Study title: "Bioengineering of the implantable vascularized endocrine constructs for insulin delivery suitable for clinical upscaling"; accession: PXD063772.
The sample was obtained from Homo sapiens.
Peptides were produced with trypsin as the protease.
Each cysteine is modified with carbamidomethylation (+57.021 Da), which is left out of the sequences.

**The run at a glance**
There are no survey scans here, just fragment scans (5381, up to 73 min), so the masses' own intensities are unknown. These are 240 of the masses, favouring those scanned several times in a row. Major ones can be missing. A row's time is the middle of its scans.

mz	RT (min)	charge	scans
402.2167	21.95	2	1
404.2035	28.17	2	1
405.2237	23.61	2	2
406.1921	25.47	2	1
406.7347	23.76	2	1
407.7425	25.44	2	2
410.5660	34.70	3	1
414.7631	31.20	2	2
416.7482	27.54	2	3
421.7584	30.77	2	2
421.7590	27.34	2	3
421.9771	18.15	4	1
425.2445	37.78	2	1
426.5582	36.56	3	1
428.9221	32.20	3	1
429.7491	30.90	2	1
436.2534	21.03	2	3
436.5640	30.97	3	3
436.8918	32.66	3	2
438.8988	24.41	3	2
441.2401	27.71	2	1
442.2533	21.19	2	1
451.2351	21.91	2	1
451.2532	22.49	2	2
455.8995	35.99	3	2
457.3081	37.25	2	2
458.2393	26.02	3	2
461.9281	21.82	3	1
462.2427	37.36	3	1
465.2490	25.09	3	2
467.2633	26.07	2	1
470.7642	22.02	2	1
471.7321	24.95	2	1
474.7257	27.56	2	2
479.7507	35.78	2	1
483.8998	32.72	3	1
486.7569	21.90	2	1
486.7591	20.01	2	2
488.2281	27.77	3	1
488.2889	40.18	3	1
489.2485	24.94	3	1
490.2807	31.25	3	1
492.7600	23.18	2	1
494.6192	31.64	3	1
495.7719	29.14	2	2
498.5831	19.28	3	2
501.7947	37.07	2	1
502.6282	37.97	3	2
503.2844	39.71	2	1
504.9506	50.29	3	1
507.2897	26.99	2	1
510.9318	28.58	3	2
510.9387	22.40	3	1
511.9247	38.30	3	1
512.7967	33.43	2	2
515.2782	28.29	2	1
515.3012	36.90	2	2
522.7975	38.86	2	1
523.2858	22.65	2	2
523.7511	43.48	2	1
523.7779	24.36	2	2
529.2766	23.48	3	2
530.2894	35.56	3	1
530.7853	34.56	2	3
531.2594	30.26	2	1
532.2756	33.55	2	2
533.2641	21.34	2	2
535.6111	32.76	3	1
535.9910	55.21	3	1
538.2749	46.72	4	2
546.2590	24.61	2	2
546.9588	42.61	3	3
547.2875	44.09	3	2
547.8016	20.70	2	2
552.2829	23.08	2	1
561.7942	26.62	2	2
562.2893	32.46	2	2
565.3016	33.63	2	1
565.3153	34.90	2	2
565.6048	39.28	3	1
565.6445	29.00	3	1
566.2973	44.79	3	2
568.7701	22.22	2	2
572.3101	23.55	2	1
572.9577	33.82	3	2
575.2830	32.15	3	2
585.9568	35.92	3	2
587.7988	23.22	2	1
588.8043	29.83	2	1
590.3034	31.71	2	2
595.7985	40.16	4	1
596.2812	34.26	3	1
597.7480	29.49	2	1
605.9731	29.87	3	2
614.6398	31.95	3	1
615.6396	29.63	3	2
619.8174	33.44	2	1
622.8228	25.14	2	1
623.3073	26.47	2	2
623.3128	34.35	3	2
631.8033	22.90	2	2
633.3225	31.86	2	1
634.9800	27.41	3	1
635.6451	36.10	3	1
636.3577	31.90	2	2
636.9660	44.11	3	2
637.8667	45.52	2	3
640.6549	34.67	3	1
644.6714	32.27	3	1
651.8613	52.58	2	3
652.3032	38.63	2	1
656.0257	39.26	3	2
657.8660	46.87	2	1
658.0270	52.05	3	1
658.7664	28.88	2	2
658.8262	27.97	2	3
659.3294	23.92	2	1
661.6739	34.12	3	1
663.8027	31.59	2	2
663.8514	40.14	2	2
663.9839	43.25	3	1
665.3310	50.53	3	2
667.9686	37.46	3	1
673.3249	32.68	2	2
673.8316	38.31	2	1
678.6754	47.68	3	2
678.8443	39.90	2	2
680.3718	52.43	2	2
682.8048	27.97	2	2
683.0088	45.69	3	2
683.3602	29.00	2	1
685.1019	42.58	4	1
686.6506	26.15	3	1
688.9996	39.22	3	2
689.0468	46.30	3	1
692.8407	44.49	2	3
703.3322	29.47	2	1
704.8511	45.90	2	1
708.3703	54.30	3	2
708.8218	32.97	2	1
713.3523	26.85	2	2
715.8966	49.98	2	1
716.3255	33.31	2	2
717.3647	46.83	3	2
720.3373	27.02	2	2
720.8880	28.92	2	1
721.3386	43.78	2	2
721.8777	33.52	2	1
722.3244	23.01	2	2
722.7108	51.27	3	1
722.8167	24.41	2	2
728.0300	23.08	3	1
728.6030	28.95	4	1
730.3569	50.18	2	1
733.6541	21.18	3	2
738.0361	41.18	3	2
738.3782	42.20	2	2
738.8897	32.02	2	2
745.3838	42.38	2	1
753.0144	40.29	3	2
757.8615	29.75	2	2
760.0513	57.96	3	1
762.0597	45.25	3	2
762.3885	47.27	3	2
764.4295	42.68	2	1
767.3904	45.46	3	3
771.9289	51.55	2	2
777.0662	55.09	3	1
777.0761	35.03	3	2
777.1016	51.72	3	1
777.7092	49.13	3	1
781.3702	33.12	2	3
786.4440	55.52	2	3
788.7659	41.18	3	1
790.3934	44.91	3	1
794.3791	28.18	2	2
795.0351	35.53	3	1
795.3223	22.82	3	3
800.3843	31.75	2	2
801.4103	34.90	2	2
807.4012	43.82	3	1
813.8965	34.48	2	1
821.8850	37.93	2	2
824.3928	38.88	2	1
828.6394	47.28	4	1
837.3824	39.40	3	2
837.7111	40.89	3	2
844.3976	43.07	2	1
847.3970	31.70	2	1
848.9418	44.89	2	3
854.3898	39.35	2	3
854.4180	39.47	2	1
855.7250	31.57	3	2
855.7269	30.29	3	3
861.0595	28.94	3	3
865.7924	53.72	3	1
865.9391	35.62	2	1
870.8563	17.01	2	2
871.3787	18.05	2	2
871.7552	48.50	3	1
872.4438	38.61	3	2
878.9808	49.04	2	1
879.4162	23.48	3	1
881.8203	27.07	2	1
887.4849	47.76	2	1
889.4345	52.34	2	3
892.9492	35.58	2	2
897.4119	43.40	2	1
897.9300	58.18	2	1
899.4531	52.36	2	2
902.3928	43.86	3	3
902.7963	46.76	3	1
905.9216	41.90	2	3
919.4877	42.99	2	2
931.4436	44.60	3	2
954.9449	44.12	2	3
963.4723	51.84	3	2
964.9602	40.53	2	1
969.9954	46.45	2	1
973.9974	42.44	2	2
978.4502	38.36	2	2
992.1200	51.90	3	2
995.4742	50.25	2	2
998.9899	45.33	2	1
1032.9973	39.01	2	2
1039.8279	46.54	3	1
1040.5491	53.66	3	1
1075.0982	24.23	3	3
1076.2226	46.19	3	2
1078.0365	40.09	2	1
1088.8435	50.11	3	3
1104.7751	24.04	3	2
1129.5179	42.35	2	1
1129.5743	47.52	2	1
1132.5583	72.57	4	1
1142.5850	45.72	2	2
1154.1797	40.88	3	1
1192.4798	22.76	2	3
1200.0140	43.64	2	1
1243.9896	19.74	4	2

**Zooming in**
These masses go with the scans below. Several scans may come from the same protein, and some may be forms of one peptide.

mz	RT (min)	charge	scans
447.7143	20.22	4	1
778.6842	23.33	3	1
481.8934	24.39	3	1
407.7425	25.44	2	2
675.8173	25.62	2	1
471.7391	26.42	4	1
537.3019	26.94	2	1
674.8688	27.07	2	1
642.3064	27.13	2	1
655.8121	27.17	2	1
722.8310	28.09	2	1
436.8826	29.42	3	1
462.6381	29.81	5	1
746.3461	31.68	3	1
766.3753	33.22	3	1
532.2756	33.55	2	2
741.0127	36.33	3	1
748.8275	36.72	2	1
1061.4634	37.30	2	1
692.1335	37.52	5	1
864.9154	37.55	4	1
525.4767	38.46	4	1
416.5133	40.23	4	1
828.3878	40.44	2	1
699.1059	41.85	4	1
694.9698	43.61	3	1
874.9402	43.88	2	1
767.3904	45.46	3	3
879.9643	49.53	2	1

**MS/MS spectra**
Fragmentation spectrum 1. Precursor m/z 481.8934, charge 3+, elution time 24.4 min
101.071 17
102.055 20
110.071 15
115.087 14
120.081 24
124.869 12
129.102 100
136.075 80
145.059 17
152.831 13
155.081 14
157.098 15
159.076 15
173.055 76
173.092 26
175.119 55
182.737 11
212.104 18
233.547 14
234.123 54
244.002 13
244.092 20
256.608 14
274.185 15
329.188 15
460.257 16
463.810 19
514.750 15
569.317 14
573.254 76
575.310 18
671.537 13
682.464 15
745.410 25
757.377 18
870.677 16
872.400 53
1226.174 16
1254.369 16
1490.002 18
Best hit: DGAATGVDAICTHR (firm, 99%)
From: Mucin-16 (MUC16, Q8WXI7)
Peak annotations: 110.071 immonium H, 145.059 a2, 173.055 b2, 175.119 y1, 244.092 b3, 514.750 y9++, 573.254 y4, 757.377 y6, 872.400 y7

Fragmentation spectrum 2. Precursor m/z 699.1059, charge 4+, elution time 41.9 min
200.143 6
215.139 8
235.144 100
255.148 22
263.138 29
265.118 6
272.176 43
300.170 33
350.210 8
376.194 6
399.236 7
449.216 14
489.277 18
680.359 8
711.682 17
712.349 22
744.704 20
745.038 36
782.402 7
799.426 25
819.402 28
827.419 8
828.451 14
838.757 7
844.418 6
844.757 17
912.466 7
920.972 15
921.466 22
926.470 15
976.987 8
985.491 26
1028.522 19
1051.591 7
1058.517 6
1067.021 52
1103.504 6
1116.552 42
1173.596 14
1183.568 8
Best hit: YVWLVYEQDRPLKCDEPILSNR (firm, 99%)
From: Phosphatidylethanolamine-binding protein 1 (PEBP1, P30086)
Peak annotations: 235.144 a2, 263.138 b2, 272.176 WL-CO internal, 300.170 WL internal, 350.210 y6++, 376.194 y3, 399.236 VWL internal, 449.216 b3, 489.277 y4, 711.682 y17+++, 744.704 y18+++, 745.038 y18+++ isotope, 782.402 y19+++, 799.426 y13++, 828.451 y7, 844.418 y20+++, 912.466 y15-NH3++, 920.972 y15++, 976.987 y16-NH3++, 985.491 y16++, 1058.517 y17-NH3++, 1067.021 y17++, 1103.504 y9, 1116.552 y18++

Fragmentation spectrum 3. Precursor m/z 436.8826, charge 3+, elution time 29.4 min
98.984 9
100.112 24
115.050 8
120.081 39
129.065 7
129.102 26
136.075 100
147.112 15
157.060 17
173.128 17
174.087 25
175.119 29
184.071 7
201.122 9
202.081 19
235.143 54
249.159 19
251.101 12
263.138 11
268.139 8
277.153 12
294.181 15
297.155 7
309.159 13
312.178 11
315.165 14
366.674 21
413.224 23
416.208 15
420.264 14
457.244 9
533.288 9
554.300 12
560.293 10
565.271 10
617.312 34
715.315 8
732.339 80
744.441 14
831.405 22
Best hit: DSLYVNGFTHR (firm, 99%)
From: Mucin-16 (MUC16, Q8WXI7)
Peak annotations: 120.081 immonium F, 136.075 immonium Y, 175.119 y1, 309.159 y5++, 312.178 y2, 413.224 y3, 560.293 y4, 617.312 y5

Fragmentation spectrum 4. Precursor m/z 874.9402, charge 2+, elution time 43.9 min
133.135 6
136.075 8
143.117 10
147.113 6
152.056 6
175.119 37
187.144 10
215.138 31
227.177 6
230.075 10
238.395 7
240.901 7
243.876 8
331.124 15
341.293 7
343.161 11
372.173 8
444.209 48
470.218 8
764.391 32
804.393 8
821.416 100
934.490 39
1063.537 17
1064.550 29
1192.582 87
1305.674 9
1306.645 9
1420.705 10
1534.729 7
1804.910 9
Best hit: LTNDIEELGPYTLDR (firm, 99%)
From: Mucin-16 (MUC16, Q8WXI7)
Peak annotations: 136.075 immonium Y, 175.119 y1, 187.144 a2, 215.138 b2, 230.075 ND internal, 331.124 TND internal, 343.161 NDI internal, 372.173 IEE internal, 444.209 b4, 764.391 y6, 804.393 y7-NH3, 821.416 y7, 934.490 y8, 1063.537 y9, 1192.582 y10, 1305.674 y11, 1420.705 y12, 1534.729 y13

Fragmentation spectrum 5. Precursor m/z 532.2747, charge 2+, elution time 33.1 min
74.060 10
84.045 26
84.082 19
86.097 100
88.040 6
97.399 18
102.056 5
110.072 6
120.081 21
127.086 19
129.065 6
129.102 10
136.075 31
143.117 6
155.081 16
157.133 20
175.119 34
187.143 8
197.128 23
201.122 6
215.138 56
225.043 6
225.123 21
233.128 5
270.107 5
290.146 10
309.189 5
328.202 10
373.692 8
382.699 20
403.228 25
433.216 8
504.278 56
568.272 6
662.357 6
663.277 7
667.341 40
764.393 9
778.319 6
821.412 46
Compared with scan 4, this peptide measures about 685.33 Da lighter. Recurring here: scan 4's y1, y6 and y7.
Best hit: ELGPYTLDR (firm, 99%)
From: Mucin-16 (MUC16, Q8WXI7)
Peak annotations: 74.060 immonium T, 84.045 immonium E-H2O, 86.097 immonium L/I, 88.040 immonium D, 102.056 a1, 127.086 GP-CO internal, 136.075 immonium Y, 155.081 GP internal, 175.119 y1, 215.138 a2, 225.123 b2-H2O, 290.146 y2, 373.692 y6-H2O++, 382.699 y6++, 403.228 y3, 504.278 y4, 667.341 y5, 764.393 y6, 821.412 y7

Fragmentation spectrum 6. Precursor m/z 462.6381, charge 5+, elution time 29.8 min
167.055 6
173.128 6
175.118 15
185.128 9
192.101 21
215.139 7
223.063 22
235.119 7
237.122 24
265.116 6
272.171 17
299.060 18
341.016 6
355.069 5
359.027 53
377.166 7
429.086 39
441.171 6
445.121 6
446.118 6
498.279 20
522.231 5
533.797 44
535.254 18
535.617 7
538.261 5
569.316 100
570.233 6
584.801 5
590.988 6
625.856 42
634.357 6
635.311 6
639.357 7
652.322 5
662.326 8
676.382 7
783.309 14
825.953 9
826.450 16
Best hit: YTCPHSAEILAAYRPAVHPR (good, 90%)
From: Chloride intracellular channel protein 3 (CLIC3, O95833)
Peak annotations: 175.118 y1, 185.128 LA internal, 235.119 PH internal, 237.122 a2, 265.116 b2, 272.171 y2, 498.279 y8++, 522.231 PHSAE internal, 533.797 y9++, 569.316 y10++, 625.856 y11++, 635.311 PHSAEI internal, 676.382 y6, 825.953 y15++, 826.450 y15++ isotope

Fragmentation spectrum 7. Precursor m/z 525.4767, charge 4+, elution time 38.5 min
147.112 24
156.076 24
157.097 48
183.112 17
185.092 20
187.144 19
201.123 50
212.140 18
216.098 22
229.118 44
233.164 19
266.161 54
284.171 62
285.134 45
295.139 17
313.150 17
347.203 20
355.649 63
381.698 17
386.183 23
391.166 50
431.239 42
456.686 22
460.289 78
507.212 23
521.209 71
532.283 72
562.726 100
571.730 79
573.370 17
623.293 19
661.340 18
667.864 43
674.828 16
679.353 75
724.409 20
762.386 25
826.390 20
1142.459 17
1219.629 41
Best hit: PSQMEHAMETMM[Oxidation]FTFHK (good, 90%); else PSQMEHAMETM[Oxidation]MFTFHK (speculative, 5%)
These differ only in where the modification sits.
From: Protein S100-A10 (S100A10, P60903)
Peak annotations under the best match: 147.112 y1, 157.097 a2, 185.092 b2, 216.098 SQ internal, 266.161 y2-H2O, 284.171 y2, 285.134 FH internal, 295.139 b3-H2O, 313.150 b3, 355.649 b6++, 386.183 TFH internal, 391.166 b7++, 431.239 y3, 456.686 b8++, 521.209 b9++, 532.283 y4, 562.726 b10-H2O++, 571.730 b10++, 661.340 y5-H2O, 679.353 y5, 762.386 y6-CH4SO, 826.390 y6, 1142.459 b10

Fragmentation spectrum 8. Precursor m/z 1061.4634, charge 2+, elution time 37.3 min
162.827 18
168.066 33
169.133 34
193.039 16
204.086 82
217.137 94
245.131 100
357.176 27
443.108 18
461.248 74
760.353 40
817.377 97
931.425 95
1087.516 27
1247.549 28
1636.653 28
Best hit: LMLQDNCCGVNGPSDWQK (good, 90%)
From: Uroplakin-1b (UPK1B, O75841)
Peak annotations: 217.137 a2, 245.131 b2, 357.176 LQD internal, 461.248 y3, 760.353 y6, 817.377 y7, 931.425 y8, 1087.516 y10, 1247.549 y11, 1636.653 y14

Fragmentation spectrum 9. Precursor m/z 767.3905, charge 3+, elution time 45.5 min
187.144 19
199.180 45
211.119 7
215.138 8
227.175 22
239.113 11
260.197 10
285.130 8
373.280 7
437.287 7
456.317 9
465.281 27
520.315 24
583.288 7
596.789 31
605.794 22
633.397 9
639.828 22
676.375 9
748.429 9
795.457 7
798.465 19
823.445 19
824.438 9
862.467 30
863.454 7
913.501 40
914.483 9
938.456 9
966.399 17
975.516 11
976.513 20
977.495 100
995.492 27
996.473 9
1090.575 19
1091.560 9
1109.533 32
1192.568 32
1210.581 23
Best hit: IITHPNFNGNTLDNDIM[Oxidation]LIK with an M+1 precursor (good, 90%)
From: Trypsin (P00761, Sus scrofa), a common contaminant
Peak annotations: 187.144 y3++, 199.180 a2, 211.119 TH-CO internal, 215.138 IT internal, 227.175 b2, 239.113 TH internal, 260.197 y2, 373.280 y3, 437.287 a4, 456.317 y4-CH4SO, 465.281 b4, 520.315 y4, 596.789 b11-NH3++, 633.397 y5, 676.375 b6, 748.429 y6, 798.465 y7-CH4SO, 823.445 b7, 862.467 y7, 913.501 y8-CH4SO, 977.495 y8, 1090.575 y9, 1192.568 b11-NH3

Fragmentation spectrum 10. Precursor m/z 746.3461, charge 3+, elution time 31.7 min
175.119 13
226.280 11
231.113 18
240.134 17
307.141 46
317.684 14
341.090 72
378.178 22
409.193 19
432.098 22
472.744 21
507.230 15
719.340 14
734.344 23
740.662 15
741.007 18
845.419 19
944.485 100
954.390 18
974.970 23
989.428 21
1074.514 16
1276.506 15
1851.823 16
Best hit: QCCVM[Oxidation]NNLKEPLNLEACK (good, 90%)
From: Uroplakin-1b (UPK1B, O75841)
Peak annotations: 307.141 y2, 378.178 y3, 432.098 b3-NH3, 472.744 y8++, 507.230 y4, 734.344 y6, 740.662 precursor-NH3+++, 845.419 y14++, 944.485 y8, 974.970 y16++, 1276.506 b10-NH3

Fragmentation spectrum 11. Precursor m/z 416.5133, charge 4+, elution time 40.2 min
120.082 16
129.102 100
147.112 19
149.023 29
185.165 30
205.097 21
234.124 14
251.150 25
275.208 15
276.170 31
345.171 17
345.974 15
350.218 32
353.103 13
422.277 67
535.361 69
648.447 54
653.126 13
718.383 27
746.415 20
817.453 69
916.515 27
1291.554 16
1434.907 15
Best hit: VLHPLEGAVVIIFKK (firm, 99%)
From: CD166 antigen (ALCAM, Q13740)
Peak annotations: 120.082 immonium F, 129.102 y1-H2O, 147.112 y1, 185.165 a2, 251.150 LH internal, 275.208 y2, 276.170 FK internal, 350.218 b3, 422.277 y3, 535.361 y4, 648.447 y5, 746.415 b7, 817.453 b8, 916.515 b9

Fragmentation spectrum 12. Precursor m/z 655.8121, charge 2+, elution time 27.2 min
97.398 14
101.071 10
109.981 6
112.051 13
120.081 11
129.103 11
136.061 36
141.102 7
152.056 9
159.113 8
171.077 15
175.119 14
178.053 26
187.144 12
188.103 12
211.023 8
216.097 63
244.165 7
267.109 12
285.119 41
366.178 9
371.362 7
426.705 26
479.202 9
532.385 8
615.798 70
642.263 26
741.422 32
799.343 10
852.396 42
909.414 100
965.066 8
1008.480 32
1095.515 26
Best hit: NTSVGPLYSGCR (firm, 99%)
From: Mucin-16 (MUC16, Q8WXI7)
Peak annotations: 175.119 y1, 188.103 a2, 216.097 b2, 285.119 b3-H2O, 426.705 y7++, 479.202 y4, 642.263 y5, 852.396 y7, 909.414 y8, 1008.480 y9, 1095.515 y10

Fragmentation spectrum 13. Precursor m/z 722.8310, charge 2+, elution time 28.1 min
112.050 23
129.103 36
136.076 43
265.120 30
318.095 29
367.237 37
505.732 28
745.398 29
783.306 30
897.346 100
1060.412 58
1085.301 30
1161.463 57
Best hit: LGLTYNTTCCNK (good, 90%)
From: Lymphocyte antigen 6 complex locus protein G6c (LY6G6C, O95867)
Peak annotations: 129.103 y1-H2O, 136.076 immonium Y, 265.120 TY internal, 367.237 b4-H2O, 745.398 b7-H2O, 783.306 y6, 897.346 y7, 1060.412 y8, 1161.463 y9

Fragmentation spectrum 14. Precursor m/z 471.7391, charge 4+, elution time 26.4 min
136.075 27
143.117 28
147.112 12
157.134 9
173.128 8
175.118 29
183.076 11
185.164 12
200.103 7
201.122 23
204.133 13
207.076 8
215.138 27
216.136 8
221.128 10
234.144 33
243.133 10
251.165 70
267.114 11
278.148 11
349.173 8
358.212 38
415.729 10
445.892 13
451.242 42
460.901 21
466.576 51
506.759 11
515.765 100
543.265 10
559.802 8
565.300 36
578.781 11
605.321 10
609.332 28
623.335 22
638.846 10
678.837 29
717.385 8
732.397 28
Best hit: LEGDLSLAHEDVAGKDSK (good, 90%)
From: Protein AHNAK2 (AHNAK2, Q8IVF2)
Peak annotations: 147.112 y1, 215.138 a2, 216.136 y2-H2O, 234.144 y2, 243.133 b2, 349.173 y3, 543.265 y10++, 578.781 y11++, 605.321 y6, 678.837 y13++

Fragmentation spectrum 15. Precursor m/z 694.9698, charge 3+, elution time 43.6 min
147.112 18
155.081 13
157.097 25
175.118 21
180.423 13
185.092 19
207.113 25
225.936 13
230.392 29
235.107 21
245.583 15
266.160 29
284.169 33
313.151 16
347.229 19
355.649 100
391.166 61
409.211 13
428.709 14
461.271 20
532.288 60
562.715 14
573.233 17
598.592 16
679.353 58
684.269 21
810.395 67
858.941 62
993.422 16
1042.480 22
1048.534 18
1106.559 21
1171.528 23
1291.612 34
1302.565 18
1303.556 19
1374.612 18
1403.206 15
Against scan 7, this peptide measures about 15.99 Da lighter. The peaks in common include scan 7's b2, b3, b6++, b7++, y1, y2, y4 and y5. Moved by the same mass: scan 7's y6 to 810.395.
Best hit: PSQMEHAMETMMFTFHK (firm, 99%)
From: Protein S100-A10 (S100A10, P60903)
Peak annotations: 147.112 y1, 157.097 a2, 185.092 b2, 266.160 y2-H2O, 284.169 y2, 313.151 b3, 355.649 b6++, 391.166 b7++, 532.288 y4, 573.233 b5, 679.353 y5, 810.395 y6, 993.422 y16++, 1042.480 y8, 1171.528 y9, 1302.565 y10

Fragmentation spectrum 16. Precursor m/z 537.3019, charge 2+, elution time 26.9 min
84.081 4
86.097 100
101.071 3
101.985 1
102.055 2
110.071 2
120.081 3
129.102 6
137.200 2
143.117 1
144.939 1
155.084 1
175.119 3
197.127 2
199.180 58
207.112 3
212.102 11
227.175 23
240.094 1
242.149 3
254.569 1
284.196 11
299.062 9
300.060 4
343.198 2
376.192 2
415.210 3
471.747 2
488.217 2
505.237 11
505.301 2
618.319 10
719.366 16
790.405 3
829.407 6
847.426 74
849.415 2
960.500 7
Best hit: ILGATIENSR (firm, 99%)
From: Keratin, type I cytoskeletal 19 (KRT19, P08727) (or a close relative)
Peak annotations: 86.097 immonium L/I, 102.055 immonium E, 175.119 y1, 199.180 a2, 227.175 b2, 242.149 LGA internal, 284.196 b3, 343.198 LGAT internal, 376.192 y3, 415.210 y8-H2O++, 505.237 y4, 618.319 y5, 719.366 y6, 790.405 y7, 829.407 y8-H2O, 847.426 y8, 960.500 y9

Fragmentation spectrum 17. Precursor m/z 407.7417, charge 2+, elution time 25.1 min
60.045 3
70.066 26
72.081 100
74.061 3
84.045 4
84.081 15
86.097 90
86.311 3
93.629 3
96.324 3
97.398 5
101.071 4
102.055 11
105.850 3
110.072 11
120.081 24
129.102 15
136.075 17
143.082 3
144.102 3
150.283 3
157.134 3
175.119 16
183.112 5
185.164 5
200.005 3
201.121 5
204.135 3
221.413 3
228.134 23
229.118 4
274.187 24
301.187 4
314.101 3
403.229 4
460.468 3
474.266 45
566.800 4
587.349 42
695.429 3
Best hit: VQLALDR (good, 85%)
From: Sodium channel protein type 11 subunit alpha (SCN11A, Q9UI33)
Peak annotations: 72.081 immonium V, 84.045 immonium Q-NH3, 86.097 immonium L/I, 101.071 immonium Q, 175.119 y1, 201.121 LD-CO internal, 228.134 b2, 229.118 LD internal, 403.229 y3, 474.266 y4, 587.349 y5

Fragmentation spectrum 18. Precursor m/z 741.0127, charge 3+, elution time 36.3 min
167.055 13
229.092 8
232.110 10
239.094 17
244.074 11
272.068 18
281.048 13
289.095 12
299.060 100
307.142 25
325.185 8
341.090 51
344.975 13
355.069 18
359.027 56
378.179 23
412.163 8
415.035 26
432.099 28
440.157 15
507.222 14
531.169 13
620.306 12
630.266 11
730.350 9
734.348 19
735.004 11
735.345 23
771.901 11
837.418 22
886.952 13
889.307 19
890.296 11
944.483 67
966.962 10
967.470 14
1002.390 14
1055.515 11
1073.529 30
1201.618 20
Compared with scan 10, this peptide measures about 16.00 Da lighter. Shared peaks include scan 10's y2, y3, y4, y6 and y8. Moved by the same mass, divided by the ion's charge: that scan's y14++ to 837.418, y16++ to 966.962.
Best hit: QCCVMNNLKEPLNLEACK (firm, 99%)
From: Uroplakin-1b (UPK1B, O75841)
Peak annotations: 229.092 NN internal, 272.068 b2-NH3, 289.095 b2, 307.142 y2, 325.185 PLN internal, 378.179 y3, 432.099 b3-NH3, 507.222 y4, 531.169 b4-NH3, 620.306 y5, 630.266 b10-H2O++, 734.348 y6, 735.004 precursor-H2O+++, 735.345 precursor-H2O+++ isotope, 771.901 y13++, 837.418 y14++, 886.952 y15++, 889.307 b7-H2O, 890.296 b7-NH3, 944.483 y8, 966.962 y16++, 967.470 y16++ isotope, 1002.390 b8-H2O, 1055.515 y9-H2O, 1073.529 y9, 1201.618 y10

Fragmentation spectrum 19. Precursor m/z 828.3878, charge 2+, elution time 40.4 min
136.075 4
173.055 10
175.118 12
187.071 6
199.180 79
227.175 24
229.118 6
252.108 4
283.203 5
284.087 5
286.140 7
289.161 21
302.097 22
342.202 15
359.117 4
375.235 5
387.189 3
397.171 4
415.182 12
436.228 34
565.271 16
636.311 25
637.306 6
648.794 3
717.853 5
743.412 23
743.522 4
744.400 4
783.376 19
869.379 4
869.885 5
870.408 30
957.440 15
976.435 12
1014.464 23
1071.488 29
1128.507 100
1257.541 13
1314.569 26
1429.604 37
Best hit: LLDGEGGGSSFAEFGGR (firm, 99%)
From: Keratin, type I cytoskeletal 24 (KRT24, Q2M2I5) (or a close relative), a common contaminant
Peak annotations: 173.055 DG internal, 175.118 y1, 187.071 GE internal, 199.180 a2, 227.175 b2, 229.118 LD internal, 284.087 DGE-H2O internal, 286.140 LDG internal, 289.161 y3, 302.097 DGE internal, 342.202 b3, 359.117 DGEG internal, 415.182 LDGE internal, 436.228 y4, 565.271 y5, 636.311 y6, 783.376 y7, 870.408 y8, 957.440 y9, 1014.464 y10, 1071.488 y11, 1128.507 y12, 1257.541 y13, 1314.569 y14, 1429.604 y15

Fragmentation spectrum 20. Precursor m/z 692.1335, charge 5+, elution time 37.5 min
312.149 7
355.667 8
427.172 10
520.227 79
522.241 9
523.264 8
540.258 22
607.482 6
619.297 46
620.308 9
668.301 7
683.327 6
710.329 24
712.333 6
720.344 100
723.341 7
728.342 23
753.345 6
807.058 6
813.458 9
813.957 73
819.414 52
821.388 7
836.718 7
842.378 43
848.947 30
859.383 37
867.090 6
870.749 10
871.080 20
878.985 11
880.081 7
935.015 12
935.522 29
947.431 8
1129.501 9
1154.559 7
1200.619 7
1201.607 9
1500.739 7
Best hit: HGMTLTSMYQNSNIQIHHYPNGIVTVNCAR (good, 90%)
From: Transforming growth factor-beta-induced protein ig-h3 (TGFBI, Q15582)
Peak annotations: 312.149 b6-H2O++, 355.667 b7-H2O++, 427.172 b4, 520.227 y4, 522.241 b5-H2O, 540.258 b5, 619.297 y5, 710.329 b7-H2O, 720.344 y6, 728.342 b7, 819.414 y7, 842.378 b22+++, 859.383 b8, 880.081 b23+++, 1200.619 y11, 1500.739 y13

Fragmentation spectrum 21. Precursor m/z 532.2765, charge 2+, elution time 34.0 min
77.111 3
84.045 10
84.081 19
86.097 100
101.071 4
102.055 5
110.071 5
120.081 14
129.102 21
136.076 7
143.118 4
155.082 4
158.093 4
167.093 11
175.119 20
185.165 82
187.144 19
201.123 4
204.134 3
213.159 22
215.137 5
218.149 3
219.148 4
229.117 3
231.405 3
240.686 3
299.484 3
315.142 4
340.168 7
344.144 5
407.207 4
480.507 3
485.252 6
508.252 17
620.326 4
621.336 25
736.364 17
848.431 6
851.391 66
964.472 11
Best hit: VLDDLTMTR (firm, 99%)
From: Keratin, type I cytoskeletal 24 (KRT24, Q2M2I5) (or a close relative), a common contaminant
Peak annotations: 86.097 immonium L/I, 158.093 y1-NH3, 175.119 y1, 185.165 a2, 187.144 LT-CO internal, 201.123 LD-CO internal, 213.159 b2, 215.137 LT internal, 229.117 LD internal, 344.144 LDD internal, 407.207 y3, 508.252 y4, 621.336 y5, 736.364 y6, 851.391 y7, 964.472 y8

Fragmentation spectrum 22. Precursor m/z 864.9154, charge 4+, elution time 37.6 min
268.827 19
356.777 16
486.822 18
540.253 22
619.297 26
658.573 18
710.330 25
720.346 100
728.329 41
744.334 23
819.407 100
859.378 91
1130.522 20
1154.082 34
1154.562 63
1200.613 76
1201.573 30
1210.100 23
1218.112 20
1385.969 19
The same neutral mass as scan 20, at another charge and at about the same time. Shared peaks include scan 20's b5, b7, b8, y5, y6, y7 and y11.
Best hit: HGMTLTSMYQNSNIQIHHYPNGIVTVNCAR (good, 90%)
From: Transforming growth factor-beta-induced protein ig-h3 (TGFBI, Q15582)
Peak annotations: 540.253 b5, 619.297 y5, 710.330 b7-H2O, 720.346 y6, 728.329 b7, 819.407 y7, 859.378 b8, 1154.082 y20++, 1200.613 y11, 1218.112 y21++

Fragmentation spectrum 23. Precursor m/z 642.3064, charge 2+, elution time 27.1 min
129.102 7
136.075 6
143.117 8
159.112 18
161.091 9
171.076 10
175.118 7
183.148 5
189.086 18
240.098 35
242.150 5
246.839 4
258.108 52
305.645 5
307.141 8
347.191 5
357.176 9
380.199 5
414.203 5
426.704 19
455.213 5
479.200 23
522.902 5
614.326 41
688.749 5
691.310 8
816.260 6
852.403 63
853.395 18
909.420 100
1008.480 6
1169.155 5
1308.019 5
Best hit: STSVGPLYSGCR (firm, 99%)
From: Mucin-16 (MUC16, Q8WXI7)
Peak annotations: 136.075 immonium Y, 161.091 a2, 171.076 b2-H2O, 175.118 y1, 189.086 b2, 258.108 b3-H2O, 357.176 b4-H2O, 426.704 y7++, 455.213 y8++, 479.200 y4, 852.403 y7, 909.420 y8, 1008.480 y9

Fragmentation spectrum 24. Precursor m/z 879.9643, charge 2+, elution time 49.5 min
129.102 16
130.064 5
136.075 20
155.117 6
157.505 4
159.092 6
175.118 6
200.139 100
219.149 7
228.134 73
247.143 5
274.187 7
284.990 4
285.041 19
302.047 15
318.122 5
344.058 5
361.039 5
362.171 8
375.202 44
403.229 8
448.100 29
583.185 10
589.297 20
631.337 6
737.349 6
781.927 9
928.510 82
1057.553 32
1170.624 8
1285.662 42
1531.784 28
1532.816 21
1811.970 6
Best hit: not identified

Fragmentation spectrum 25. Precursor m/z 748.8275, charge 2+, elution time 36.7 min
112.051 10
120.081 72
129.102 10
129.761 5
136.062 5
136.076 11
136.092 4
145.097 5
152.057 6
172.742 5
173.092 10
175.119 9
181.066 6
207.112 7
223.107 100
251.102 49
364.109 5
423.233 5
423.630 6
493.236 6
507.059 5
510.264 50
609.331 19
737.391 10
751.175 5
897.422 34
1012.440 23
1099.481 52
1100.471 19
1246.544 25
Best hit: SYFSDCQVSTFR (firm, 99%)
From: Mucin-16 (MUC16, Q8WXI7)
Peak annotations: 120.081 immonium F, 136.076 immonium Y, 175.119 y1, 223.107 a2, 251.102 b2, 423.233 y3, 493.236 y4-NH3, 510.264 y4, 609.331 y5, 737.391 y6, 897.422 y7, 1012.440 y8, 1099.481 y9, 1246.544 y10

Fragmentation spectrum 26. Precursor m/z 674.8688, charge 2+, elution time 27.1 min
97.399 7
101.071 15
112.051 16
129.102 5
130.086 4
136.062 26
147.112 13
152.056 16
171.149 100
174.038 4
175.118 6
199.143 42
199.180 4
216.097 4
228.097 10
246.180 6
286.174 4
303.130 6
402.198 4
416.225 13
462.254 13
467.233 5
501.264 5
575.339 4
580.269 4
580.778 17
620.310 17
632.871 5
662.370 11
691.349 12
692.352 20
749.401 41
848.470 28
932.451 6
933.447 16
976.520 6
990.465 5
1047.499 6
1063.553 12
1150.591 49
Best hit: VVSSQVSSISEVK (firm, 99%)
From: Keratin, type I cytoskeletal 24 (KRT24, Q2M2I5) (or a close relative), a common contaminant
Peak annotations: 101.071 immonium Q, 129.102 y1-H2O, 130.086 y1-NH3, 147.112 y1, 171.149 a2, 199.143 b2, 216.097 SQ internal, 246.180 y2, 286.174 b3, 303.130 SSQ internal, 402.198 VSSQ internal, 416.225 y8-NH3++, 462.254 y4, 501.264 b5, 575.339 y5, 662.370 y6, 749.401 y7, 848.470 y8, 976.520 y9, 1063.553 y10, 1150.591 y11

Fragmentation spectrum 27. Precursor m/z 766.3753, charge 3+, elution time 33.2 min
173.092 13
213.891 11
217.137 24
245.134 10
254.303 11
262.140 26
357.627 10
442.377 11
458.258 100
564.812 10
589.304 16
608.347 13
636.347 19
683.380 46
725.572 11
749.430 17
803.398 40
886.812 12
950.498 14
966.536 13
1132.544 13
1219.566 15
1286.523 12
Best hit: TAVHAGVISNESGGDVDVMPVDK (good, 90%)
From: Cysteine-rich secretory protein LCCL domain-containing 2 (CRISPLD2, Q9H0B8)
Peak annotations: 173.092 b2, 262.140 y2, 458.258 y4, 589.304 y5, 636.347 b7, 749.430 b8, 803.398 y7, 950.498 b10

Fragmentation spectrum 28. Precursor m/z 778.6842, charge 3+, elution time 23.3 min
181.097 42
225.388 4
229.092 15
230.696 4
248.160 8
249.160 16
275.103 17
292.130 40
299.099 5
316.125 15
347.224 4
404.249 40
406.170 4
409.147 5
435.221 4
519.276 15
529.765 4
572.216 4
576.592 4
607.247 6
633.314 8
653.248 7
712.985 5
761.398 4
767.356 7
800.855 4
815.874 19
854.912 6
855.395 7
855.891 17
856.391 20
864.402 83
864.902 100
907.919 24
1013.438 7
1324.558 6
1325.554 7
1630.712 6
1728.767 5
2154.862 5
Best hit: YQNNSPPNNDDQWKNN[Deamidated]GVTK (firm, 98%)
From: Uroplakin-1b (UPK1B, O75841)
Peak annotations: 229.092 NN internal, 248.160 y2, 275.103 b2-NH3, 292.130 b2, 316.125 NNS internal, 347.224 y3, 404.249 y4, 406.170 b3, 519.276 y5, 529.765 y9-NH3++, 607.247 b5, 633.314 y6, 653.248 PPNNDD internal, 767.356 y13++, 815.874 y14++, 855.395 y15-H2O++, 855.891 y15-NH3++, 856.391 y15-NH3++ isotope, 864.402 y15++, 864.902 y15++ isotope, 907.919 y16++, 1013.438 y18-NH3++

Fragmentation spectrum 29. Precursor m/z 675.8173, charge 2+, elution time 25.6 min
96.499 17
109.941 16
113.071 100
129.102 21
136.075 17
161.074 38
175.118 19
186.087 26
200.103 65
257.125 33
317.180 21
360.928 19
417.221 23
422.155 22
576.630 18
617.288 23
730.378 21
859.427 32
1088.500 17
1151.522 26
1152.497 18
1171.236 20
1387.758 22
Best hit: AQYEELAEQNR (firm, 99%)
From: Keratin, type I cytoskeletal 24 (KRT24, Q2M2I5) (or a close relative), a common contaminant
Peak annotations: 136.075 immonium Y, 175.118 y1, 200.103 b2, 417.221 y3, 422.155 YEE internal, 617.288 y5, 730.378 y6, 859.427 y7, 1151.522 y9

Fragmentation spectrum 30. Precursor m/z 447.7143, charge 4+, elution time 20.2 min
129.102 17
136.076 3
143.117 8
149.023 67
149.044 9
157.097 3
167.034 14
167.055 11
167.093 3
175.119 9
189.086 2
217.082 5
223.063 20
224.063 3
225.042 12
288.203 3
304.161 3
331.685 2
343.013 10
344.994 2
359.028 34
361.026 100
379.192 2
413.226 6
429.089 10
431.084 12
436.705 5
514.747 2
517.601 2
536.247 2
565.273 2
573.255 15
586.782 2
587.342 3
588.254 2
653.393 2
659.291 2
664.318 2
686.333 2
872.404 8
Against scan 1, the neutral mass is about 344.17 Da heavier. Recurring here: that scan's y1, y4, y7 and y9++. Moved by the same mass: scan 1's b3 to 588.254 (b6 here).
Best hit: SEKDGAATGVDAICTHR (firm, 99%)
From: Mucin-16 (MUC16, Q8WXI7)
Peak annotations: 175.119 y1, 189.086 a2, 217.082 b2, 379.192 y6++, 413.226 y3, 436.705 y7++, 514.747 y9++, 565.273 y10++, 573.255 y4, 588.254 b6, 659.291 b7, 686.333 y5, 872.404 y7

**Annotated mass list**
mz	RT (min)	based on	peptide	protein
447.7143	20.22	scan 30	SEKDGAATGVDAICTHR	MUC16
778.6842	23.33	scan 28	YQNNSPPNNDDQWKNN[Deamidated]GVTK	UPK1B
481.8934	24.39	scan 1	DGAATGVDAICTHR	MUC16
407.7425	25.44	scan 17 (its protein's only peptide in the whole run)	VQLALDR	SCN11A (rests on one peptide)
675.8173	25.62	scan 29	AQYEELAEQNR	KRT24 (or a close relative), a contaminant
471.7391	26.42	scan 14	LEGDLSLAHEDVAGKDSK	AHNAK2
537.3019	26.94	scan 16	ILGATIENSR	KRT19 (or a close relative)
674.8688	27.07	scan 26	VVSSQVSSISEVK	KRT24 (or a close relative), a contaminant
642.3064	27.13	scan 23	STSVGPLYSGCR	MUC16
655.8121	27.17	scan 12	NTSVGPLYSGCR	MUC16
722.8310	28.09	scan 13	LGLTYNTTCCNK	LY6G6C
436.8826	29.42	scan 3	DSLYVNGFTHR	MUC16
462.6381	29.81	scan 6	YTCPHSAEILAAYRPAVHPR	CLIC3
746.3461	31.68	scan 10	QCCVM[Oxidation]NNLKEPLNLEACK	UPK1B
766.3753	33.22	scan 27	TAVHAGVISNESGGDVDVMPVDK	CRISPLD2
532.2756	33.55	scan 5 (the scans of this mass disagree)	ELGPYTLDR	MUC16
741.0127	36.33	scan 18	QCCVMNNLKEPLNLEACK	UPK1B
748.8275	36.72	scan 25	SYFSDCQVSTFR	MUC16
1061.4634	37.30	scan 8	LMLQDNCCGVNGPSDWQK	UPK1B
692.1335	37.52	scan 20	HGMTLTSMYQNSNIQIHHYPNGIVTVNCAR	TGFBI
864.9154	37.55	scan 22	HGMTLTSMYQNSNIQIHHYPNGIVTVNCAR	TGFBI
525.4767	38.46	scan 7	PSQMEHAMETMM[Oxidation]FTFHK (site uncertain)	S100A10
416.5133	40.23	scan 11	VLHPLEGAVVIIFKK	ALCAM
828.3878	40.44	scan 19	LLDGEGGGSSFAEFGGR	KRT24 (or a close relative), a contaminant
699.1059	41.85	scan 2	YVWLVYEQDRPLKCDEPILSNR	PEBP1
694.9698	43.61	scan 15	PSQMEHAMETMMFTFHK	S100A10
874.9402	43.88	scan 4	LTNDIEELGPYTLDR	MUC16
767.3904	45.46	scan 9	IITHPNFNGNTLDNDIM[Oxidation]LIK with an M+1 precursor	Trypsin (P00761) of Sus scrofa, a contaminant
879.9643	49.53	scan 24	unassigned	-

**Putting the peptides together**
- Scans 1, 3, 4, 5, 12, 23, 25 and 30: 8 peptides of Mucin-16 (MUC16, Q8WXI7). These scans cover residues 12175-12183, 12272-12283, 12292-12305, 12325-12339, 12603-12619, 13209-13220, 13900-13910 and 14368-14379 of its 14507 residues.
- Scans 8, 10, 18 and 28: 3 peptides of Uroplakin-1b (UPK1B, O75841). These scans cover residues 129-148, 153-170 and 189-206 of its 260 residues.
- Scans 19, 21, 26 and 29: 4 peptides of Keratin, type I cytoskeletal 24 (KRT24, Q2M2I5), a common contaminant. These scans cover residues 254-262, 319-329, 448-464 and 511-523 of its 525 residues.